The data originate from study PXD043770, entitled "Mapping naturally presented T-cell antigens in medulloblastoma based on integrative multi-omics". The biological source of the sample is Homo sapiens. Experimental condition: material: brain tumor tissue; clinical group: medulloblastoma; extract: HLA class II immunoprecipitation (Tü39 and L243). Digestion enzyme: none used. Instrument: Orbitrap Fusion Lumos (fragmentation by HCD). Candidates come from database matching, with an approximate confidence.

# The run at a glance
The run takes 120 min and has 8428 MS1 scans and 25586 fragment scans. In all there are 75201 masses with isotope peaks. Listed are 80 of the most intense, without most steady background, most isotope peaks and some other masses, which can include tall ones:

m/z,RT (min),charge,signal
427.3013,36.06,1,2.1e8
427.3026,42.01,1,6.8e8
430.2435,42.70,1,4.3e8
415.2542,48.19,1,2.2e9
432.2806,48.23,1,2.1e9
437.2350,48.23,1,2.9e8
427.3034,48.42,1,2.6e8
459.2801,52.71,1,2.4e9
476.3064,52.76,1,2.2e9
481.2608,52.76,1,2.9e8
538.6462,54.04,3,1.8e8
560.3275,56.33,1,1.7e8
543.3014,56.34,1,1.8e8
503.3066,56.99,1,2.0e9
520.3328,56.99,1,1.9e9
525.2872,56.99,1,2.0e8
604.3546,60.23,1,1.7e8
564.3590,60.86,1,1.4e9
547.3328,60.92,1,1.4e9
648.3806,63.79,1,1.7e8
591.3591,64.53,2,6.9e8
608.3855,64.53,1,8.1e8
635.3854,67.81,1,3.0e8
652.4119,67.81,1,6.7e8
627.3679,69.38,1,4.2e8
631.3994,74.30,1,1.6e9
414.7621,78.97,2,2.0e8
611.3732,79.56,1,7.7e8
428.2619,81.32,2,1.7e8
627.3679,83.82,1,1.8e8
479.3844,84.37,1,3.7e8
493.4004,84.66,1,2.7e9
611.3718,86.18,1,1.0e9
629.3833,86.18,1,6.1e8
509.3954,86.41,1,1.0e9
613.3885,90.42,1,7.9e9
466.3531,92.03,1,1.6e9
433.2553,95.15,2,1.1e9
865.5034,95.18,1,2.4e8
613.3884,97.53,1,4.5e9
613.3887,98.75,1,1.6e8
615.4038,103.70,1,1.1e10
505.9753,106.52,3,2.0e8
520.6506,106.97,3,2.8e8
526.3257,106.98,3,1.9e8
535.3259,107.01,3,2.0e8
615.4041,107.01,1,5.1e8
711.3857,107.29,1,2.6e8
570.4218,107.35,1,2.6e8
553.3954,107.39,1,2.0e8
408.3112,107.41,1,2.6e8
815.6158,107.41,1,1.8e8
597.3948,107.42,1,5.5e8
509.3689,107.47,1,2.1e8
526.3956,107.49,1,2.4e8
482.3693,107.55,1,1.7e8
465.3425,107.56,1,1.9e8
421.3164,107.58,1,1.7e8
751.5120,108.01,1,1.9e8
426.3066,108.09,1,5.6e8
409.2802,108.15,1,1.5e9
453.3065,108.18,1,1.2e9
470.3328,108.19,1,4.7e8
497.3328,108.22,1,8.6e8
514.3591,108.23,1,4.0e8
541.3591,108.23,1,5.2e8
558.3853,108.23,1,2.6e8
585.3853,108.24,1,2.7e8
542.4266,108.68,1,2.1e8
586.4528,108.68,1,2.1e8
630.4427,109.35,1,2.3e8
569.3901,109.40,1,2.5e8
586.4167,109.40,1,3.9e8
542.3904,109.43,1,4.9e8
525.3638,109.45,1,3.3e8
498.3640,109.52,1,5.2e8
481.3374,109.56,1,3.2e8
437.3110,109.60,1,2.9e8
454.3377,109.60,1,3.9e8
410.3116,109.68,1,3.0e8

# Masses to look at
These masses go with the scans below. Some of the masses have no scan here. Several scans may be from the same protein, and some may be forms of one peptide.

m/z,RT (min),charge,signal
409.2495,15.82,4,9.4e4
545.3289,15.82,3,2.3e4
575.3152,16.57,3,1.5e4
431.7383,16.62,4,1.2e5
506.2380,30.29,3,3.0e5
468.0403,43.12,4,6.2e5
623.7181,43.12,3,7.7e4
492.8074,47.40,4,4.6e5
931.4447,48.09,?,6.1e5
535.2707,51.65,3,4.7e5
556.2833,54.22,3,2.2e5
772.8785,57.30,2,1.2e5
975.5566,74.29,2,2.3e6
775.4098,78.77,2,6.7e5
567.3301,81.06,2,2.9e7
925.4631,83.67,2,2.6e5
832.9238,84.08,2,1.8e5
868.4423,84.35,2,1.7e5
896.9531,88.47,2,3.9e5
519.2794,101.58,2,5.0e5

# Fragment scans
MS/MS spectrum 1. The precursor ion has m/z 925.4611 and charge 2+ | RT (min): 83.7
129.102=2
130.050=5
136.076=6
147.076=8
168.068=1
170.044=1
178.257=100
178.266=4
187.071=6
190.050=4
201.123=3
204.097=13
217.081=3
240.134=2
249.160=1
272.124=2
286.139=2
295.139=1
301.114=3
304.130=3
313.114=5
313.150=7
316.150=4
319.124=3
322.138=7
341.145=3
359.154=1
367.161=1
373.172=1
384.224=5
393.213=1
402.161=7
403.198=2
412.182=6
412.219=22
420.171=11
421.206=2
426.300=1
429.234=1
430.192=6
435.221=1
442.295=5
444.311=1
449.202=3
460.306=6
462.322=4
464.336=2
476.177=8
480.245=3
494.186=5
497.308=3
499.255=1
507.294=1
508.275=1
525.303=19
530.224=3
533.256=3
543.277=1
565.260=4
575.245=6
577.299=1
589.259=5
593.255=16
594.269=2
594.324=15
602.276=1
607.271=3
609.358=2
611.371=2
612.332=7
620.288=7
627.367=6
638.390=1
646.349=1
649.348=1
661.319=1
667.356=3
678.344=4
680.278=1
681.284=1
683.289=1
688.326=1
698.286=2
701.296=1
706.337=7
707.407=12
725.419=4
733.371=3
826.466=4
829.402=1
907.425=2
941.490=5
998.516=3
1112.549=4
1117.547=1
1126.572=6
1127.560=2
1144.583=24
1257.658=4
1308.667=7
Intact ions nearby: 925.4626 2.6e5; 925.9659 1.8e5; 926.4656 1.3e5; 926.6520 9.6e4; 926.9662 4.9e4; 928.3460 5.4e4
Possible sequences: {"GDVSAYIPTNVISITDGQ": "99%"}
Annotated peaks: 130.050: y1-NH3, 136.076: immonium Y, 147.076: y1, 187.071: y2-NH3, 204.097: y2, 272.124: b3, 295.139: internal PTN-H2O, 301.114: y3-H2O, 304.130: internal SAY-H2O, 313.150: internal PTN, 319.124: y3, 322.138: internal SAY, 341.145: b4-H2O, 359.154: b4, 373.172: internal DVSA, 402.161: y4-H2O, 412.182: b5-H2O, 412.219: internal PTNV, 420.171: y4, 421.206: internal VSAY, 430.192: b5, 435.221: internal SAYI, 525.303: internal PTNVI, 533.256: y5, 565.260: a6, 575.245: b6-H2O, 593.255: b6, 602.276: y6-H2O, 612.332: internal PTNVIS, 620.288: y6, 678.344: a7, 688.326: b7-H2O, 706.337: b7, 733.371: y7, 1117.547: b11, 1126.572: y11-H2O, 1127.560: y11-NH3, 1144.583: y11, 1257.658: y12

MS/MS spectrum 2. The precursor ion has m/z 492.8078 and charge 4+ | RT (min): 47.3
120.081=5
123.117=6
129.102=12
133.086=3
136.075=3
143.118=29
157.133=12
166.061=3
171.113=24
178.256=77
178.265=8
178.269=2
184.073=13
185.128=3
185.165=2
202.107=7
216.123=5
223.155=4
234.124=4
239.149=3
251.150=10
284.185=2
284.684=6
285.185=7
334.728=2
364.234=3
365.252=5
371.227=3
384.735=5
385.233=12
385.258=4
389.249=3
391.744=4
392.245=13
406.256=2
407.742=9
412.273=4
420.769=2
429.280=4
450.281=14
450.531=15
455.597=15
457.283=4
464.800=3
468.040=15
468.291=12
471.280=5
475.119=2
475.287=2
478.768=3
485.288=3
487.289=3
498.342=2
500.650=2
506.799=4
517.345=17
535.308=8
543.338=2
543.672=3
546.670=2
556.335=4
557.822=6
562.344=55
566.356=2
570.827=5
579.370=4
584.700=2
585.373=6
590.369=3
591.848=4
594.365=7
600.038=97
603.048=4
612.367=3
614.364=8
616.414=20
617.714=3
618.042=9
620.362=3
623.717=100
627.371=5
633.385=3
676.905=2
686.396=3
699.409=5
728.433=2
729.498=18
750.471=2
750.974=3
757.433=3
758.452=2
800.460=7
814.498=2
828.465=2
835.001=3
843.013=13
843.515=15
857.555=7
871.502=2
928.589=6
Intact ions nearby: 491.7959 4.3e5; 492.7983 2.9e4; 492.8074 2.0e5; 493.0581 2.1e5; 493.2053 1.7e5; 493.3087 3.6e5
Possible sequences: {"VAIGQKRSTVAQLVKRLT": "99%"}
Annotated peaks: 143.118: a2, 157.133: internal AI-CO, 171.113: b2, 185.128: internal AI, 365.252: y6²⁺, 371.227: b11³⁺, 389.249: y3, 420.769: y7-NH3²⁺, 429.280: y7²⁺, 450.281: y16⁴⁺, 450.531: y16⁴⁺+i, 464.800: y8²⁺, 468.040: y17⁴⁺, 468.291: y17⁴⁺+i, 471.280: b9²⁺, 500.650: y13³⁺, 517.345: y4, 543.338: y14³⁺, 543.672: y14³⁺+i, 556.335: b11²⁺, 562.344: y15³⁺, 600.038: y16³⁺, 616.414: y5, 620.362: b12²⁺, 623.717: y17³⁺, 676.905: b13²⁺, 729.498: y6, 750.471: y13²⁺, 750.974: y13²⁺+i, 814.498: y14²⁺, 843.013: y15²⁺, 843.515: y15²⁺+i, 857.555: y7, 928.589: y8

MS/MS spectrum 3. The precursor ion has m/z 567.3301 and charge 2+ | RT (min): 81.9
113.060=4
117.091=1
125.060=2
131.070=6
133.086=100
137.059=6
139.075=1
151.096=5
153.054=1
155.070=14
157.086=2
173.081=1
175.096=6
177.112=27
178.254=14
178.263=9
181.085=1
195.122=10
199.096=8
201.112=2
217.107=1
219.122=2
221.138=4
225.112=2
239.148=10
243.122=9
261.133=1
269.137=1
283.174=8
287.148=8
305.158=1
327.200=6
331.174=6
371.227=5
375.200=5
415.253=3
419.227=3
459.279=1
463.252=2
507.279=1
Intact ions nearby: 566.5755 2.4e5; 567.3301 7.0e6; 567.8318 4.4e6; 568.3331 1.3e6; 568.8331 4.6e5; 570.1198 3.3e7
Possible sequences: unidentified

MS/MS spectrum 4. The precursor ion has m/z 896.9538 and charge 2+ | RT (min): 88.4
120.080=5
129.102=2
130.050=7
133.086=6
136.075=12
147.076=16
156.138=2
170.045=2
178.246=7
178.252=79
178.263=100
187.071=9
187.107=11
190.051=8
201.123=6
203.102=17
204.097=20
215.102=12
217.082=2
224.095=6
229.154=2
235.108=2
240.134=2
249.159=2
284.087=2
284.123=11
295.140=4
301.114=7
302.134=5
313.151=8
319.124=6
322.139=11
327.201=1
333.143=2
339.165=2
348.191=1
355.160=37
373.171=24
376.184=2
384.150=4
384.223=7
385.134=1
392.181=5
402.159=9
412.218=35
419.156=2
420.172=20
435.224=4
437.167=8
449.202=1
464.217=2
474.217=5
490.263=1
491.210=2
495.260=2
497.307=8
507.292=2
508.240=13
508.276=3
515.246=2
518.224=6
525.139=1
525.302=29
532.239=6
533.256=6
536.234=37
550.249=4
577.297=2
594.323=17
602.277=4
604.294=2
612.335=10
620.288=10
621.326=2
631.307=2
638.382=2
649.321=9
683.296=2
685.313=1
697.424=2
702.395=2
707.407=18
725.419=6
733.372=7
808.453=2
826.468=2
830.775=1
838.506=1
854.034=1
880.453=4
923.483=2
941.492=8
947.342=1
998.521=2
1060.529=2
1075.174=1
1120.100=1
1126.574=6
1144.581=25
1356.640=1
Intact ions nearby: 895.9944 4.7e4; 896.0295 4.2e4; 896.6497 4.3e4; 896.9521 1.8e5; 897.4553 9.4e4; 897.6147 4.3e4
Relative to scan 1, this peptide measures about 57.01 Da lighter. Recurring here: that scan's y1, y2, y3, y4, y5, y6, y7 and y11. Moved by the same mass: that scan's b3 to 215.102 (b2 here), b4 to 302.134 (b3 here), b5 to 373.171 (b4 here), b6 to 536.234 (b5 here), b7 to 649.321 (b6 here).
Possible sequences: {"DVSAYIPTNVISITDGQ": "99%"}
Annotated peaks: 130.050: y1-NH3, 136.075: immonium Y, 147.076: y1, 187.071: y2-NH3, 187.107: a2, 204.097: y2, 215.102: b2, 284.123: b3-H2O, 295.140: internal PTN-H2O, 301.114: y3-H2O, 302.134: b3, 313.151: internal PTN, 319.124: y3, 322.139: internal SAY, 327.201: internal NVI, 348.191: internal AYI, 355.160: b4-H2O, 373.171: b4, 402.159: y4-H2O, 412.218: internal PTNV, 420.172: y4, 435.224: internal SAYI, 508.240: a5, 515.246: y5-H2O, 518.224: b5-H2O, 525.302: internal PTNVI, 533.256: y5, 536.234: b5, 602.277: y6-H2O, 612.335: internal PTNVIS, 620.288: y6, 621.326: a6, 631.307: b6-H2O, 649.321: b6, 733.372: y7, 1060.529: b10, 1126.574: y11-H2O, 1144.581: y11

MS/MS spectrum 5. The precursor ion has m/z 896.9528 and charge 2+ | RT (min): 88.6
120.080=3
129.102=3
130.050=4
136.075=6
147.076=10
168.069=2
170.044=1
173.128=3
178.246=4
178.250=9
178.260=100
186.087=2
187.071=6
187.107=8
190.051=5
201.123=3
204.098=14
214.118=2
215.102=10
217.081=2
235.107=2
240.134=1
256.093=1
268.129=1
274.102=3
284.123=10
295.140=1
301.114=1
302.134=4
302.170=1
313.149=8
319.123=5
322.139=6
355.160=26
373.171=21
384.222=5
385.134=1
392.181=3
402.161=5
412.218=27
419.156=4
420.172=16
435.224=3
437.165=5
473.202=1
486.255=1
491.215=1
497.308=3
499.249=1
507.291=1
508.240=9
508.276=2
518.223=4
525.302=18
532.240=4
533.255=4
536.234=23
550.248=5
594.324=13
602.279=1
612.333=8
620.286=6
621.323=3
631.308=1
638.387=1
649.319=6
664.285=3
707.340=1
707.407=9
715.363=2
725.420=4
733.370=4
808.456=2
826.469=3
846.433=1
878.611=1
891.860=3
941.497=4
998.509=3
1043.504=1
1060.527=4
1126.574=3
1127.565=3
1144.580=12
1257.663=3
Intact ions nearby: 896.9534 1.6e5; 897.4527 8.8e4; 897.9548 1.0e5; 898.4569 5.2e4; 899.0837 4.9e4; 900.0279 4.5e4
Same precursor as scan 4 and at about the same time. The peaks in common include scan 4's y1, y2, y3, y4, y5, y6, y7 and y11.
Possible sequences: {"DVSAYIPTNVISITDGQ": "99%"}
Annotated peaks: 130.050: y1-NH3, 136.075: immonium Y, 147.076: y1, 173.128: internal IS-CO, 186.087: y2-H2O, 187.071: y2-NH3, 187.107: a2, 201.123: internal IS, 204.098: y2, 214.118: internal NV, 215.102: b2, 217.081: internal TD, 235.107: internal AY, 256.093: internal TDG-H2O, 274.102: internal TDG, 284.123: b3-H2O, 295.140: internal PTN-H2O, 301.114: y3-H2O, 302.134: b3, 302.170: internal SIT, 313.149: internal PTN, 319.123: y3, 322.139: internal SAY, 355.160: b4-H2O, 373.171: b4, 402.161: y4-H2O, 412.218: internal PTNV, 420.172: y4, 435.224: internal SAYI, 508.240: a5, 518.223: b5-H2O, 525.302: internal PTNVI, 533.255: y5, 536.234: b5, 602.279: y6-H2O, 612.333: internal PTNVIS, 620.286: y6, 621.323: a6, 631.308: b6-H2O, 649.319: b6, 715.363: y7-H2O, 733.370: y7, 1043.504: b10-NH3, 1060.527: b10, 1126.574: y11-H2O, 1127.565: y11-NH3, 1144.580: y11, 1257.663: y12

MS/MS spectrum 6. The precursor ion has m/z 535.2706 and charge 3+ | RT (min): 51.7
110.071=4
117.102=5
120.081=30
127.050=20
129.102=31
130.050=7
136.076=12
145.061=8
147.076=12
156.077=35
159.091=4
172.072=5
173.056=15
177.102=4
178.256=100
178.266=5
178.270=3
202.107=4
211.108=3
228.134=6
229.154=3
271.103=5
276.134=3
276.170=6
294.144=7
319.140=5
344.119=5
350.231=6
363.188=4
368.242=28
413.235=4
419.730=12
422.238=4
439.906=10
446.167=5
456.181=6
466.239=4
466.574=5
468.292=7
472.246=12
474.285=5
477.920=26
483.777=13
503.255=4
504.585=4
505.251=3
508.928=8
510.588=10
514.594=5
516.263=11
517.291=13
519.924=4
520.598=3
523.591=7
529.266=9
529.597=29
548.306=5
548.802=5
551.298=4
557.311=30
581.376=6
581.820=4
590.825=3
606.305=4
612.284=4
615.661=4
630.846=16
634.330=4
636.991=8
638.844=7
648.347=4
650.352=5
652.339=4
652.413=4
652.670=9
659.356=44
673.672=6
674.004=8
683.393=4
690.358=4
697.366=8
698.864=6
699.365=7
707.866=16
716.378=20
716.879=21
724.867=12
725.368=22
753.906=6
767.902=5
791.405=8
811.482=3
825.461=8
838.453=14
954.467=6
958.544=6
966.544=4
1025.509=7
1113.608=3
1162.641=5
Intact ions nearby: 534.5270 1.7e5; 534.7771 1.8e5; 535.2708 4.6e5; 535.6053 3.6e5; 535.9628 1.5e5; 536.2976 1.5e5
Possible sequences: {"GDNGFFKILRGQDH": "99%"}
Annotated peaks: 110.071: immonium H, 120.081: immonium F, 127.050: y2-H2O²⁺, 145.061: a2, 156.077: y1, 173.056: b2, 271.103: y2, 319.140: internal NGF, 344.119: b4, 363.188: y6²⁺, 419.730: y7²⁺, 439.906: y11³⁺, 456.181: y4, 477.920: y12³⁺, 483.777: y8²⁺, 516.263: y13³⁺, 529.266: precursor-H2O³⁺, 529.597: precursor-NH3³⁺, 548.306: y9-H2O²⁺, 548.802: y9-NH3²⁺, 557.311: y9²⁺, 612.284: y5, 630.846: y10²⁺, 650.352: y11-H2O²⁺, 659.356: y11²⁺, 707.866: y12-NH3²⁺, 716.378: y12²⁺, 716.879: y12²⁺+i, 724.867: b13²⁺, 725.368: y6, 838.453: y7, 966.544: y8, 1113.608: y9
Probable second peptide in the scan: VDARVYSYALALKH, charge 3, m/z 535.96; its peaks: 468.292: y4, 581.376: y5, 652.413: y6, 791.405: b7, 954.467: b8, 1025.509: b9

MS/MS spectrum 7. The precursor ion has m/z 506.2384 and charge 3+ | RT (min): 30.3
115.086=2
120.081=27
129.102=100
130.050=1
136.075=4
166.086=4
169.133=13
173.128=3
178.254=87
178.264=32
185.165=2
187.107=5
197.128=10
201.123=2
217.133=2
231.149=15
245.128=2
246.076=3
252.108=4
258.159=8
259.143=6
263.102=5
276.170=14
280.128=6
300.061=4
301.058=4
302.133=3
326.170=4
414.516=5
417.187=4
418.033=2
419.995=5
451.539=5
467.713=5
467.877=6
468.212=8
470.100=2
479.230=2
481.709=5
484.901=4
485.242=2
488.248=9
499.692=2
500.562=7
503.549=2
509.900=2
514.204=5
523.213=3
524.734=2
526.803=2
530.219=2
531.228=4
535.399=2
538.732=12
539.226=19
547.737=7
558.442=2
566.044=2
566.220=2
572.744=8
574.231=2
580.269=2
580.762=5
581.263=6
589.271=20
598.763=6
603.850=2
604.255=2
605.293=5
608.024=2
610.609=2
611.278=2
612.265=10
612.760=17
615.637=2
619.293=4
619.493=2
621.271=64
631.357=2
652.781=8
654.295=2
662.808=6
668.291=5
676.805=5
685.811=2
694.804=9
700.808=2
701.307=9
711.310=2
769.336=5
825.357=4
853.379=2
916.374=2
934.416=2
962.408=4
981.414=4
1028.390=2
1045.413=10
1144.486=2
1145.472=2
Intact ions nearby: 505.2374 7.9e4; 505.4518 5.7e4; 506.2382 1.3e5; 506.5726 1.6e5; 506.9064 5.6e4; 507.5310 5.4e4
Possible sequences: {"KFPVEM(+15.99)THNHNF": "99%"}
Annotated peaks: 120.081: immonium F, 166.086: y1, 258.159: b2-H2O, 259.143: b2-NH3, 263.102: y2-NH3, 276.170: b2, 280.128: y2, 326.170: internal PVE, 414.516: y10³⁺, 417.187: y3, 484.901: precursor-CH4SO³⁺, 500.562: precursor-NH3³⁺, 514.204: y4-NH3, 523.213: y8²⁺, 531.228: y4, 572.744: y9²⁺, 589.271: y10-CH4SO²⁺, 612.265: y10-H2O²⁺, 612.760: y10-NH3²⁺, 619.293: b10²⁺, 621.271: y10²⁺, 662.808: y11-CH4SO²⁺, 668.291: y5, 694.804: y11²⁺, 711.310: internal PVEM(+15.99)TH, 769.336: y6, 916.374: y7, 981.414: y8-CH4SO, 1028.390: y8-NH3, 1045.413: y8, 1144.486: y9

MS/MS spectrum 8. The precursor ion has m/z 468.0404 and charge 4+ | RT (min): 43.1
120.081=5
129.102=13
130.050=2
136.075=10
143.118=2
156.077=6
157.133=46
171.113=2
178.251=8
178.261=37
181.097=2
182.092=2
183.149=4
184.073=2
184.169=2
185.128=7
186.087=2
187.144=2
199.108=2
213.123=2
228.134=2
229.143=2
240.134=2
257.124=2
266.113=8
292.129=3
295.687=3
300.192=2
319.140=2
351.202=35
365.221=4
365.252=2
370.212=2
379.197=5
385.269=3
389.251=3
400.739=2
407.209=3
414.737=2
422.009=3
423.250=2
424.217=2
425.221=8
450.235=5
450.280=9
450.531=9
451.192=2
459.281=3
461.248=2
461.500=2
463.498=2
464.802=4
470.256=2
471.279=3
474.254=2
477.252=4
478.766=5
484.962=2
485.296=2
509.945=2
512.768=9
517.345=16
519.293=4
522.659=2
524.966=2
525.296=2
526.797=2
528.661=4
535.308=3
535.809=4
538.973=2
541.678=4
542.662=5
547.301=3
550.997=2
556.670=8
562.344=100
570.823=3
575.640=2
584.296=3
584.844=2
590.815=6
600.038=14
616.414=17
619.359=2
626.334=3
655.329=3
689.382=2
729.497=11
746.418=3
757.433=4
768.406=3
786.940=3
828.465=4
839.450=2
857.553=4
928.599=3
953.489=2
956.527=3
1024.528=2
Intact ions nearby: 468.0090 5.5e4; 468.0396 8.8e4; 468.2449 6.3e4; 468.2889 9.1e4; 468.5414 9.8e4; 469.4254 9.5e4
Relative to scan 2, the neutral mass is about 99.07 Da lighter. The peaks in common include scan 2's y6, y6²⁺, y7, y8, y8²⁺, y15³⁺, y16³⁺ and y16⁴⁺. Shifted by that mass, divided by the ion's charge: that scan's b12²⁺ to 570.823 (b11²⁺ here).
Possible sequences: {"AIGQKRSTVAQLVKRLT": "99%"}
Annotated peaks: 157.133: a2, 185.128: b2, 365.252: y6²⁺, 370.212: b4, 389.251: y3, 422.009: y15⁴⁺, 450.280: y16⁴⁺, 450.531: y16⁴⁺+i, 464.802: y8²⁺, 471.279: b9²⁺, 517.345: y4, 562.344: y15³⁺, 570.823: b11²⁺, 600.038: y16³⁺, 616.414: y5, 729.497: y6, 857.553: y7, 928.599: y8
Probable second peptide in the scan: YQKVVAGVANALAHKYH, charge 4, m/z 468.01; its peaks: 156.077: y1, 292.129: b2, 319.140: y2, 519.293: b4, 584.296: y4, 655.329: y5, 746.418: b7, 839.450: y7, 953.489: y8, 1024.528: y9

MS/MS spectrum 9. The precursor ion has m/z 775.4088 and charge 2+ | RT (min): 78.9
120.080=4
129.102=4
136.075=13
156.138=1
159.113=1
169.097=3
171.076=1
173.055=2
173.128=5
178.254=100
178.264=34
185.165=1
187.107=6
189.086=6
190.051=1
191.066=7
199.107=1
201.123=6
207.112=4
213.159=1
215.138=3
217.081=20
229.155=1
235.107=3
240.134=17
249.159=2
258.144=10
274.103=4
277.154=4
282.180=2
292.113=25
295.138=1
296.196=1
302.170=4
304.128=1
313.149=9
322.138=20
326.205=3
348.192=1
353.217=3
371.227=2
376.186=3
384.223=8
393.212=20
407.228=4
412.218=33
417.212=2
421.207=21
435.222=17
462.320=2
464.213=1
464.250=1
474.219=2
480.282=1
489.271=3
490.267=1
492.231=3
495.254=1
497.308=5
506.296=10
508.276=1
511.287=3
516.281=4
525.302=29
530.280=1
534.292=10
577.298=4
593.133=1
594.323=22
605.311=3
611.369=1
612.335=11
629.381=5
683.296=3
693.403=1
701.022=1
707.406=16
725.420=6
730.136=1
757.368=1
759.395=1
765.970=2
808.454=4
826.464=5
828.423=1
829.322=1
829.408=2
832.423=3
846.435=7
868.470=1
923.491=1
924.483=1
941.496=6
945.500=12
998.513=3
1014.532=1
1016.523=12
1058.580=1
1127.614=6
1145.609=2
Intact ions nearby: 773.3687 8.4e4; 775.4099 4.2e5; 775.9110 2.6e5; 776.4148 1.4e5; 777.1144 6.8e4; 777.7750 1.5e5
Possible sequences: {"VSAYIPTNVISITDG": "99%"}
Annotated peaks: 136.075: immonium Y, 159.113: a2, 169.097: b2-H2O, 173.055: y2-H2O, 187.107: b2, 191.066: y2, 240.134: b3-H2O, 258.144: b3, 274.103: y3-H2O, 292.113: y3, 295.138: internal PTN-H2O, 302.170: internal SIT, 304.128: internal SAY-H2O, 313.149: internal PTN, 322.138: internal SAY, 348.192: internal AYI, 393.212: a4, 412.218: internal PTNV, 421.207: b4, 435.222: internal SAYI, 474.219: y5-H2O, 492.231: y5, 506.296: a5, 516.281: b5-H2O, 525.302: internal PTNVI, 534.292: b5, 605.311: y6, 612.335: internal PTNVIS, 828.423: b8-H2O, 829.408: b8-NH3, 846.435: b8, 945.500: b9, 998.513: y10-H2O, 1016.523: y10, 1058.580: b10, 1127.614: b11-H2O, 1145.609: b11

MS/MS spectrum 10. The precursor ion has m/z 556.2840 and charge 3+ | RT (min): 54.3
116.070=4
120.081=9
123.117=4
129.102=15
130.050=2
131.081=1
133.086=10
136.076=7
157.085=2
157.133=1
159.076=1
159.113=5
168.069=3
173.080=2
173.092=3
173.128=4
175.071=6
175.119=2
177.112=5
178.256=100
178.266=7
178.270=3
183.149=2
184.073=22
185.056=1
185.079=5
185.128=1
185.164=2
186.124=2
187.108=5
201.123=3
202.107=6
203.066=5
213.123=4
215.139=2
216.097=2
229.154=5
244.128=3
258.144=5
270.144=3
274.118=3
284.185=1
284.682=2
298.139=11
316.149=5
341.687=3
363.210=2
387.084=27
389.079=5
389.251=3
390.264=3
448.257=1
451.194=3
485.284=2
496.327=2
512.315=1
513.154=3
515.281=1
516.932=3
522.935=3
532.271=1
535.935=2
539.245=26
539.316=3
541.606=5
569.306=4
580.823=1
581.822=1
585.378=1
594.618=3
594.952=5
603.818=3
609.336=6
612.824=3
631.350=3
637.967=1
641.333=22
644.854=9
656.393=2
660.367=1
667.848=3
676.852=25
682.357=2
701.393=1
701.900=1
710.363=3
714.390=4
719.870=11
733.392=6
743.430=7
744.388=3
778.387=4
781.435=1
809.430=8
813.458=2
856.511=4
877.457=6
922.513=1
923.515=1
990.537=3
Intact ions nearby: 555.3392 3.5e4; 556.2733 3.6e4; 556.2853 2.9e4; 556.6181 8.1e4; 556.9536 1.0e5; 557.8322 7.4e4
Possible sequences: no reliable match

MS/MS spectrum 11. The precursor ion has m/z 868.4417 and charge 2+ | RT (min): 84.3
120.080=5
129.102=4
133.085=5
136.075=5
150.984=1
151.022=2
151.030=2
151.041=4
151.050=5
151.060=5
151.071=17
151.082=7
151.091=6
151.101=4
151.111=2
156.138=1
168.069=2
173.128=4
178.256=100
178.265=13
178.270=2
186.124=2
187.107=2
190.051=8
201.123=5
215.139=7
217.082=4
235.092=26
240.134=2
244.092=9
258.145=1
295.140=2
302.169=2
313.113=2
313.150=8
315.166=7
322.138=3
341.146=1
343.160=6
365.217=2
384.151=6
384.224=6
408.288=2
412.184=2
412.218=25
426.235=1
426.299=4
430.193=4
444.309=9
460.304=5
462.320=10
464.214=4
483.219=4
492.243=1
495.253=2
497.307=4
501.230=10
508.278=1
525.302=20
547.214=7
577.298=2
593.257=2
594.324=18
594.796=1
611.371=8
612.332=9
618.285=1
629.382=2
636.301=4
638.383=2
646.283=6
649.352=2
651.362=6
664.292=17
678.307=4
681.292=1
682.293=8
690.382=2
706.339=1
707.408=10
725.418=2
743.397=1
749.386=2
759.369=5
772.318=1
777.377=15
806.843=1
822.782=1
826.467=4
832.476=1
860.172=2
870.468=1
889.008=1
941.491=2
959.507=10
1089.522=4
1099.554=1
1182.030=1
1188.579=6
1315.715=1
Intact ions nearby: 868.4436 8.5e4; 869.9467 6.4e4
Possible sequences: {"AGDVSAYIPTNVISITD": "99%"}
Annotated peaks: 136.075: immonium Y, 217.082: y2-H2O, 235.092: y2, 240.134: internal VSA-H2O, 244.092: b3, 258.145: internal VSA, 295.140: internal PTN-H2O, 302.169: internal SIT, 313.150: internal PTN, 315.166: a4, 322.138: internal SAY, 343.160: b4, 412.184: b5-H2O, 412.218: internal PTNV, 426.235: internal IPTN, 430.193: b5, 483.219: b6-H2O, 501.230: b6, 525.302: internal PTNVI, 612.332: internal PTNVIS, 636.301: a7, 646.283: b7-H2O, 664.292: b7, 743.397: y7-H2O, 749.386: a8, 759.369: b8-H2O, 777.377: b8, 941.491: y9-H2O, 959.507: y9, 1089.522: b11, 1188.579: b12

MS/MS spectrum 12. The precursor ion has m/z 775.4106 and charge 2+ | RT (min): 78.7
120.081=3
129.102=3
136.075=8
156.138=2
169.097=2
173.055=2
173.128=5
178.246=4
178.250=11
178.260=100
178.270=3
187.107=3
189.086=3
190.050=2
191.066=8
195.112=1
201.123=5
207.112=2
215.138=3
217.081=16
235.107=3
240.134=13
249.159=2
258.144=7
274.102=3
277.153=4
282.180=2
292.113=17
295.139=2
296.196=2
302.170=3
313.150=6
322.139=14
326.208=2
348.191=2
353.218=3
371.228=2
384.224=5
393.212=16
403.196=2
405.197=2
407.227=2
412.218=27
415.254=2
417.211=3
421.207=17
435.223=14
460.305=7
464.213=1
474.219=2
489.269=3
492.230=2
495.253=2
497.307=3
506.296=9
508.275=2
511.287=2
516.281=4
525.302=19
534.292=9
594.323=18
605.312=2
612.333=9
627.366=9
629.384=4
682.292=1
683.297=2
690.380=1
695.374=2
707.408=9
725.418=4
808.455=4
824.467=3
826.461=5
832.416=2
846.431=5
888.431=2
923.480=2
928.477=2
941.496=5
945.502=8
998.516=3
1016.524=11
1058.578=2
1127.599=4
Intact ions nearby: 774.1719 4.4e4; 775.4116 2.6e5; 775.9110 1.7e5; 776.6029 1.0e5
Same precursor as scan 9 and at about the same time. Recurring here: scan 9's b8, b9, b10, y2, y3, y5, y6 and y10.
Possible sequences: {"VSAYIPTNVISITDG": "99%"}
Annotated peaks: 136.075: immonium Y, 169.097: b2-H2O, 173.055: y2-H2O, 187.107: b2, 191.066: y2, 240.134: b3-H2O, 258.144: b3, 274.102: y3-H2O, 292.113: y3, 295.139: internal PTN-H2O, 302.170: internal SIT, 313.150: internal PTN, 322.139: internal SAY, 348.191: internal AYI, 393.212: a4, 403.196: b4-H2O, 405.197: y4, 412.218: internal PTNV, 415.254: internal ISIT, 421.207: b4, 435.223: internal SAYI, 474.219: y5-H2O, 492.230: y5, 506.296: a5, 516.281: b5-H2O, 525.302: internal PTNVI, 534.292: b5, 605.312: y6, 612.333: internal PTNVIS, 846.431: b8, 928.477: b9-NH3, 945.502: b9, 998.516: y10-H2O, 1016.524: y10, 1058.578: b10, 1127.599: b11-H2O

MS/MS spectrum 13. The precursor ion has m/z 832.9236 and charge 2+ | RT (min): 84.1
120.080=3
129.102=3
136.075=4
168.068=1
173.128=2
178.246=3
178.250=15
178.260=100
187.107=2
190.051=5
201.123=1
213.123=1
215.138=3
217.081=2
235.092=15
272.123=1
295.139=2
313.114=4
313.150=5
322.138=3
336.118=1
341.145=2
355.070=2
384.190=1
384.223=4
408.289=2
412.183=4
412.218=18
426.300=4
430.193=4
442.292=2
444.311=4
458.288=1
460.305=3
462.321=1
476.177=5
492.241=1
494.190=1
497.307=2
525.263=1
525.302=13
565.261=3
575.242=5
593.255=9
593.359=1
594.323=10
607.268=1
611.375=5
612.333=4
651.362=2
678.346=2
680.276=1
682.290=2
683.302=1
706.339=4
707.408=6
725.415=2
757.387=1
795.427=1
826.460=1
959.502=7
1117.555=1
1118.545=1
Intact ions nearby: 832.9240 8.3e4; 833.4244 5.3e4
Relative to scan 11, the neutral mass is about 71.04 Da lighter. Recurring here: scan 11's y2 and y9. Shifted by that mass: scan 11's b4 to 272.123 (b3 here), b6 to 430.193 (b5 here), b7 to 593.255 (b6 here), b8 to 706.339 (b7 here), b12 to 1117.555 (b11 here).
Possible sequences: {"GDVSAYIPTNVISITD": "90%"}
Annotated peaks: 136.075: immonium Y, 217.081: y2-H2O, 235.092: y2, 272.123: b3, 341.145: b4-H2O, 412.183: b5-H2O, 430.193: b5, 565.261: a6, 575.242: b6-H2O, 593.255: b6, 678.346: a7, 706.339: b7, 959.502: y9, 1117.555: b11

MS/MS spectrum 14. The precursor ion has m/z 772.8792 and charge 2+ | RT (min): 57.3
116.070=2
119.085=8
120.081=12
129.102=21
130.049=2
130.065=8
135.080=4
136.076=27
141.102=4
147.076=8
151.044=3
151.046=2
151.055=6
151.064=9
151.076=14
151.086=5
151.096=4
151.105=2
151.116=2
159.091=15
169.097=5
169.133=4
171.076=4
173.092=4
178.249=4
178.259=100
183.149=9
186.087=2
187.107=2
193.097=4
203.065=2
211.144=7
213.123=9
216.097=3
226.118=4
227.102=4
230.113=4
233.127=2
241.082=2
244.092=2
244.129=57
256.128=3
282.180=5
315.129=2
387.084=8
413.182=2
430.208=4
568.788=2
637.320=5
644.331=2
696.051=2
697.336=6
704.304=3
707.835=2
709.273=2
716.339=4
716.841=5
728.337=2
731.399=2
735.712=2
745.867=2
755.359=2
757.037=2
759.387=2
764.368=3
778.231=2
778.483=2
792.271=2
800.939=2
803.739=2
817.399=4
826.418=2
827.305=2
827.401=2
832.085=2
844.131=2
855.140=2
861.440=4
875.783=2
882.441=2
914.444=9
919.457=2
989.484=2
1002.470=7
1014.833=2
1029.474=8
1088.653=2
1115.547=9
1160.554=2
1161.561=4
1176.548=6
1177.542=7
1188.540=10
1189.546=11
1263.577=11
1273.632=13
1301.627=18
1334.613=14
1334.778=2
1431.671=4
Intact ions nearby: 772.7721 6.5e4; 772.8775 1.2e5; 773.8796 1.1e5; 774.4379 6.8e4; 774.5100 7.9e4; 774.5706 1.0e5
Possible sequences: {"LPASFDAREQWPQ": "99%"}
Annotated peaks: 120.081: immonium F, 130.049: y1-NH3, 147.076: y1, 159.091: immonium W, 183.149: a2, 211.144: b2, 226.118: y2-H2O, 227.102: y2-NH3, 244.129: y2, 256.128: internal PAS, 282.180: b3, 413.182: y3-NH3, 430.208: y3, 716.339: y12²⁺, 716.841: y12²⁺+i, 764.368: precursor-NH3²⁺, 914.444: y7, 1029.474: y8, 1115.547: b10, 1176.548: y9, 1177.542: y9+i, 1263.577: y10, 1273.632: a11, 1301.627: b11, 1334.613: y11, 1431.671: y12

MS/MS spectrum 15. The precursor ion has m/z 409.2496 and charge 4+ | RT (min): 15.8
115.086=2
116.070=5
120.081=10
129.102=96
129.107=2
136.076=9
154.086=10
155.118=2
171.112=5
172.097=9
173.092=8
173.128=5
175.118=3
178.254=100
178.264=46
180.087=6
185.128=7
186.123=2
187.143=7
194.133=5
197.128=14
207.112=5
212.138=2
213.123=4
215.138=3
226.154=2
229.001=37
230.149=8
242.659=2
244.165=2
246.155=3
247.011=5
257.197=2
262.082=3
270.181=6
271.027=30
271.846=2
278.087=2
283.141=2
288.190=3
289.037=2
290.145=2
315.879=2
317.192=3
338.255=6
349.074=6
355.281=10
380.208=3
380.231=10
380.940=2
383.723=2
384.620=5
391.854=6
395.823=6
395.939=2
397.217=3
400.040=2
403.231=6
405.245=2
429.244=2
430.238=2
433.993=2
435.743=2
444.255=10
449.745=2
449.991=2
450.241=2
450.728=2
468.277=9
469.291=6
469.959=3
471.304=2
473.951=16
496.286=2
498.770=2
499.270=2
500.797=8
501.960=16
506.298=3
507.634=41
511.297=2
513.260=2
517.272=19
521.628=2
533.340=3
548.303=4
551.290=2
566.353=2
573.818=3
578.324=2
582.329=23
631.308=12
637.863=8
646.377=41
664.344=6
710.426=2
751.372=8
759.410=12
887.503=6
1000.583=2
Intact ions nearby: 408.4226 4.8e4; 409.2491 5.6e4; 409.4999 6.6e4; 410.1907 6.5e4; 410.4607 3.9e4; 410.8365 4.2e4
Possible sequences: {"LTKKYLKKNNLRD": "99%"}
Annotated peaks: 136.076: immonium Y, 187.143: a2, 197.128: b2-H2O, 215.138: b2, 290.145: y2, 380.208: y6²⁺, 403.231: y3, 435.743: y7-NH3²⁺, 444.255: y7²⁺, 473.951: y11³⁺, 500.797: y8²⁺, 507.634: y12³⁺, 517.272: y4, 533.340: internal KKYL, 573.818: y9-NH3²⁺, 582.329: y9²⁺, 631.308: y5, 637.863: y10-NH3²⁺, 646.377: y10²⁺, 710.426: y11²⁺, 759.410: y6, 887.503: y7, 1000.583: y8

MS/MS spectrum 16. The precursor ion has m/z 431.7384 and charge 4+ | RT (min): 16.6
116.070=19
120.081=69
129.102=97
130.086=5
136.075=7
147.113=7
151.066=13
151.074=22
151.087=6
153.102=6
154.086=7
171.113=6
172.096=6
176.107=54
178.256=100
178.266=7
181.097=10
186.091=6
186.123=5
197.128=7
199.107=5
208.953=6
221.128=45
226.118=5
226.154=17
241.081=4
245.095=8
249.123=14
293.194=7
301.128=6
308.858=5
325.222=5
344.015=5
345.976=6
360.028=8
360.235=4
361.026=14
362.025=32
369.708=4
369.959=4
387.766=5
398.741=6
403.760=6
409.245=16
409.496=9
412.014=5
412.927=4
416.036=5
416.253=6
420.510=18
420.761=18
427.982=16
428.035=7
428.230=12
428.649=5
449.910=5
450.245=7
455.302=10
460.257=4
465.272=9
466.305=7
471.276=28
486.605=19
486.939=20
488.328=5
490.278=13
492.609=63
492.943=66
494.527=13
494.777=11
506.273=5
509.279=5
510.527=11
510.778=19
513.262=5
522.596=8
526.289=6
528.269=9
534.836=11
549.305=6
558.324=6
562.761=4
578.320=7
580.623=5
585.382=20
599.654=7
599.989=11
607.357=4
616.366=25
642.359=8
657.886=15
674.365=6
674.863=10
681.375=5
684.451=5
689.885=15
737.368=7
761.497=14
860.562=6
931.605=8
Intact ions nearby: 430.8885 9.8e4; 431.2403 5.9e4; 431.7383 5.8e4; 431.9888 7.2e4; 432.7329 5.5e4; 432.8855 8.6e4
Possible sequences: {"FTPM(+15.99)YHAVTKRKTK": "99%"}
Annotated peaks: 116.070: y2-NH3²⁺, 120.081: immonium F, 129.102: y1-H2O, 130.086: y1-NH3, 136.075: immonium Y, 147.113: y1, 221.128: a2, 249.123: b2, 369.708: y12⁴⁺, 369.959: y12⁴⁺+i, 460.257: y11³⁺, 466.305: y8²⁺, 492.609: y12³⁺, 492.943: y12³⁺+i, 526.289: y13³⁺, 534.836: y9²⁺, 607.357: y10-H2O²⁺, 616.366: y10²⁺, 657.886: y11-CH4SO²⁺, 681.375: y11-NH3²⁺, 689.885: y11²⁺, 761.497: y6, 860.562: y7, 931.605: y8

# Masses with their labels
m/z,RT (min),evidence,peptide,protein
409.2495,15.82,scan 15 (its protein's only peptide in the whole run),LTKKYLKKNNLRD,RPL22 (or a close relative) (rests on one peptide)
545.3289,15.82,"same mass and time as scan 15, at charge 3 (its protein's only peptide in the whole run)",LTKKYLKKNNLRD,RPL22 (or a close relative) (rests on one peptide)
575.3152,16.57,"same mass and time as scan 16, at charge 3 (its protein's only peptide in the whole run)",FTPM(+15.99)YHAVTKRKTK,GSR (rests on one peptide)
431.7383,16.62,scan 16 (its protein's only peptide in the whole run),FTPM(+15.99)YHAVTKRKTK,GSR (rests on one peptide)
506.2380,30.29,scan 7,KFPVEM(+15.99)THNHNF,SERPIND1
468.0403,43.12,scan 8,AIGQKRSTVAQLVKRLT,ATP5F1A
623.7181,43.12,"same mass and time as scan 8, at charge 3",AIGQKRSTVAQLVKRLT,ATP5F1A
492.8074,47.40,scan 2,VAIGQKRSTVAQLVKRLT,ATP5F1A
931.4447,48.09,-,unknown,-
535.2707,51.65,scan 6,GDNGFFKILRGQDH,CTSB
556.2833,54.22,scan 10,unknown,-
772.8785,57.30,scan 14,LPASFDAREQWPQ,CTSB
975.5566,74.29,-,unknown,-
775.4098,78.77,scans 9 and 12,VSAYIPTNVISITDG,ATP5F1A
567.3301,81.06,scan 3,"likely an ethoxylated polymer, one of a series 44.026 Da apart in neutral mass",-
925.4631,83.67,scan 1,GDVSAYIPTNVISITDGQ,ATP5F1A
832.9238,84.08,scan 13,GDVSAYIPTNVISITD,ATP5F1A
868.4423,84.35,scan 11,AGDVSAYIPTNVISITD,ATP5F1A
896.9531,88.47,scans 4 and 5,DVSAYIPTNVISITDGQ,ATP5F1A
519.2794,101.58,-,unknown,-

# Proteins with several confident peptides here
- Scans 1, 2, 4, 5, 8, 9, 11, 12 and 13: 7 peptides of ATP synthase F(1) complex subunit alpha, mitochondrial (ATP5F1A, P25705). These scans cover residues 247-264 and 374-392 of its 553 residues.
- Scans 6 and 14: 2 peptides of Cathepsin B (CTSB, P07858). These scans cover residues 80-92 and 305-318 of its 339 residues.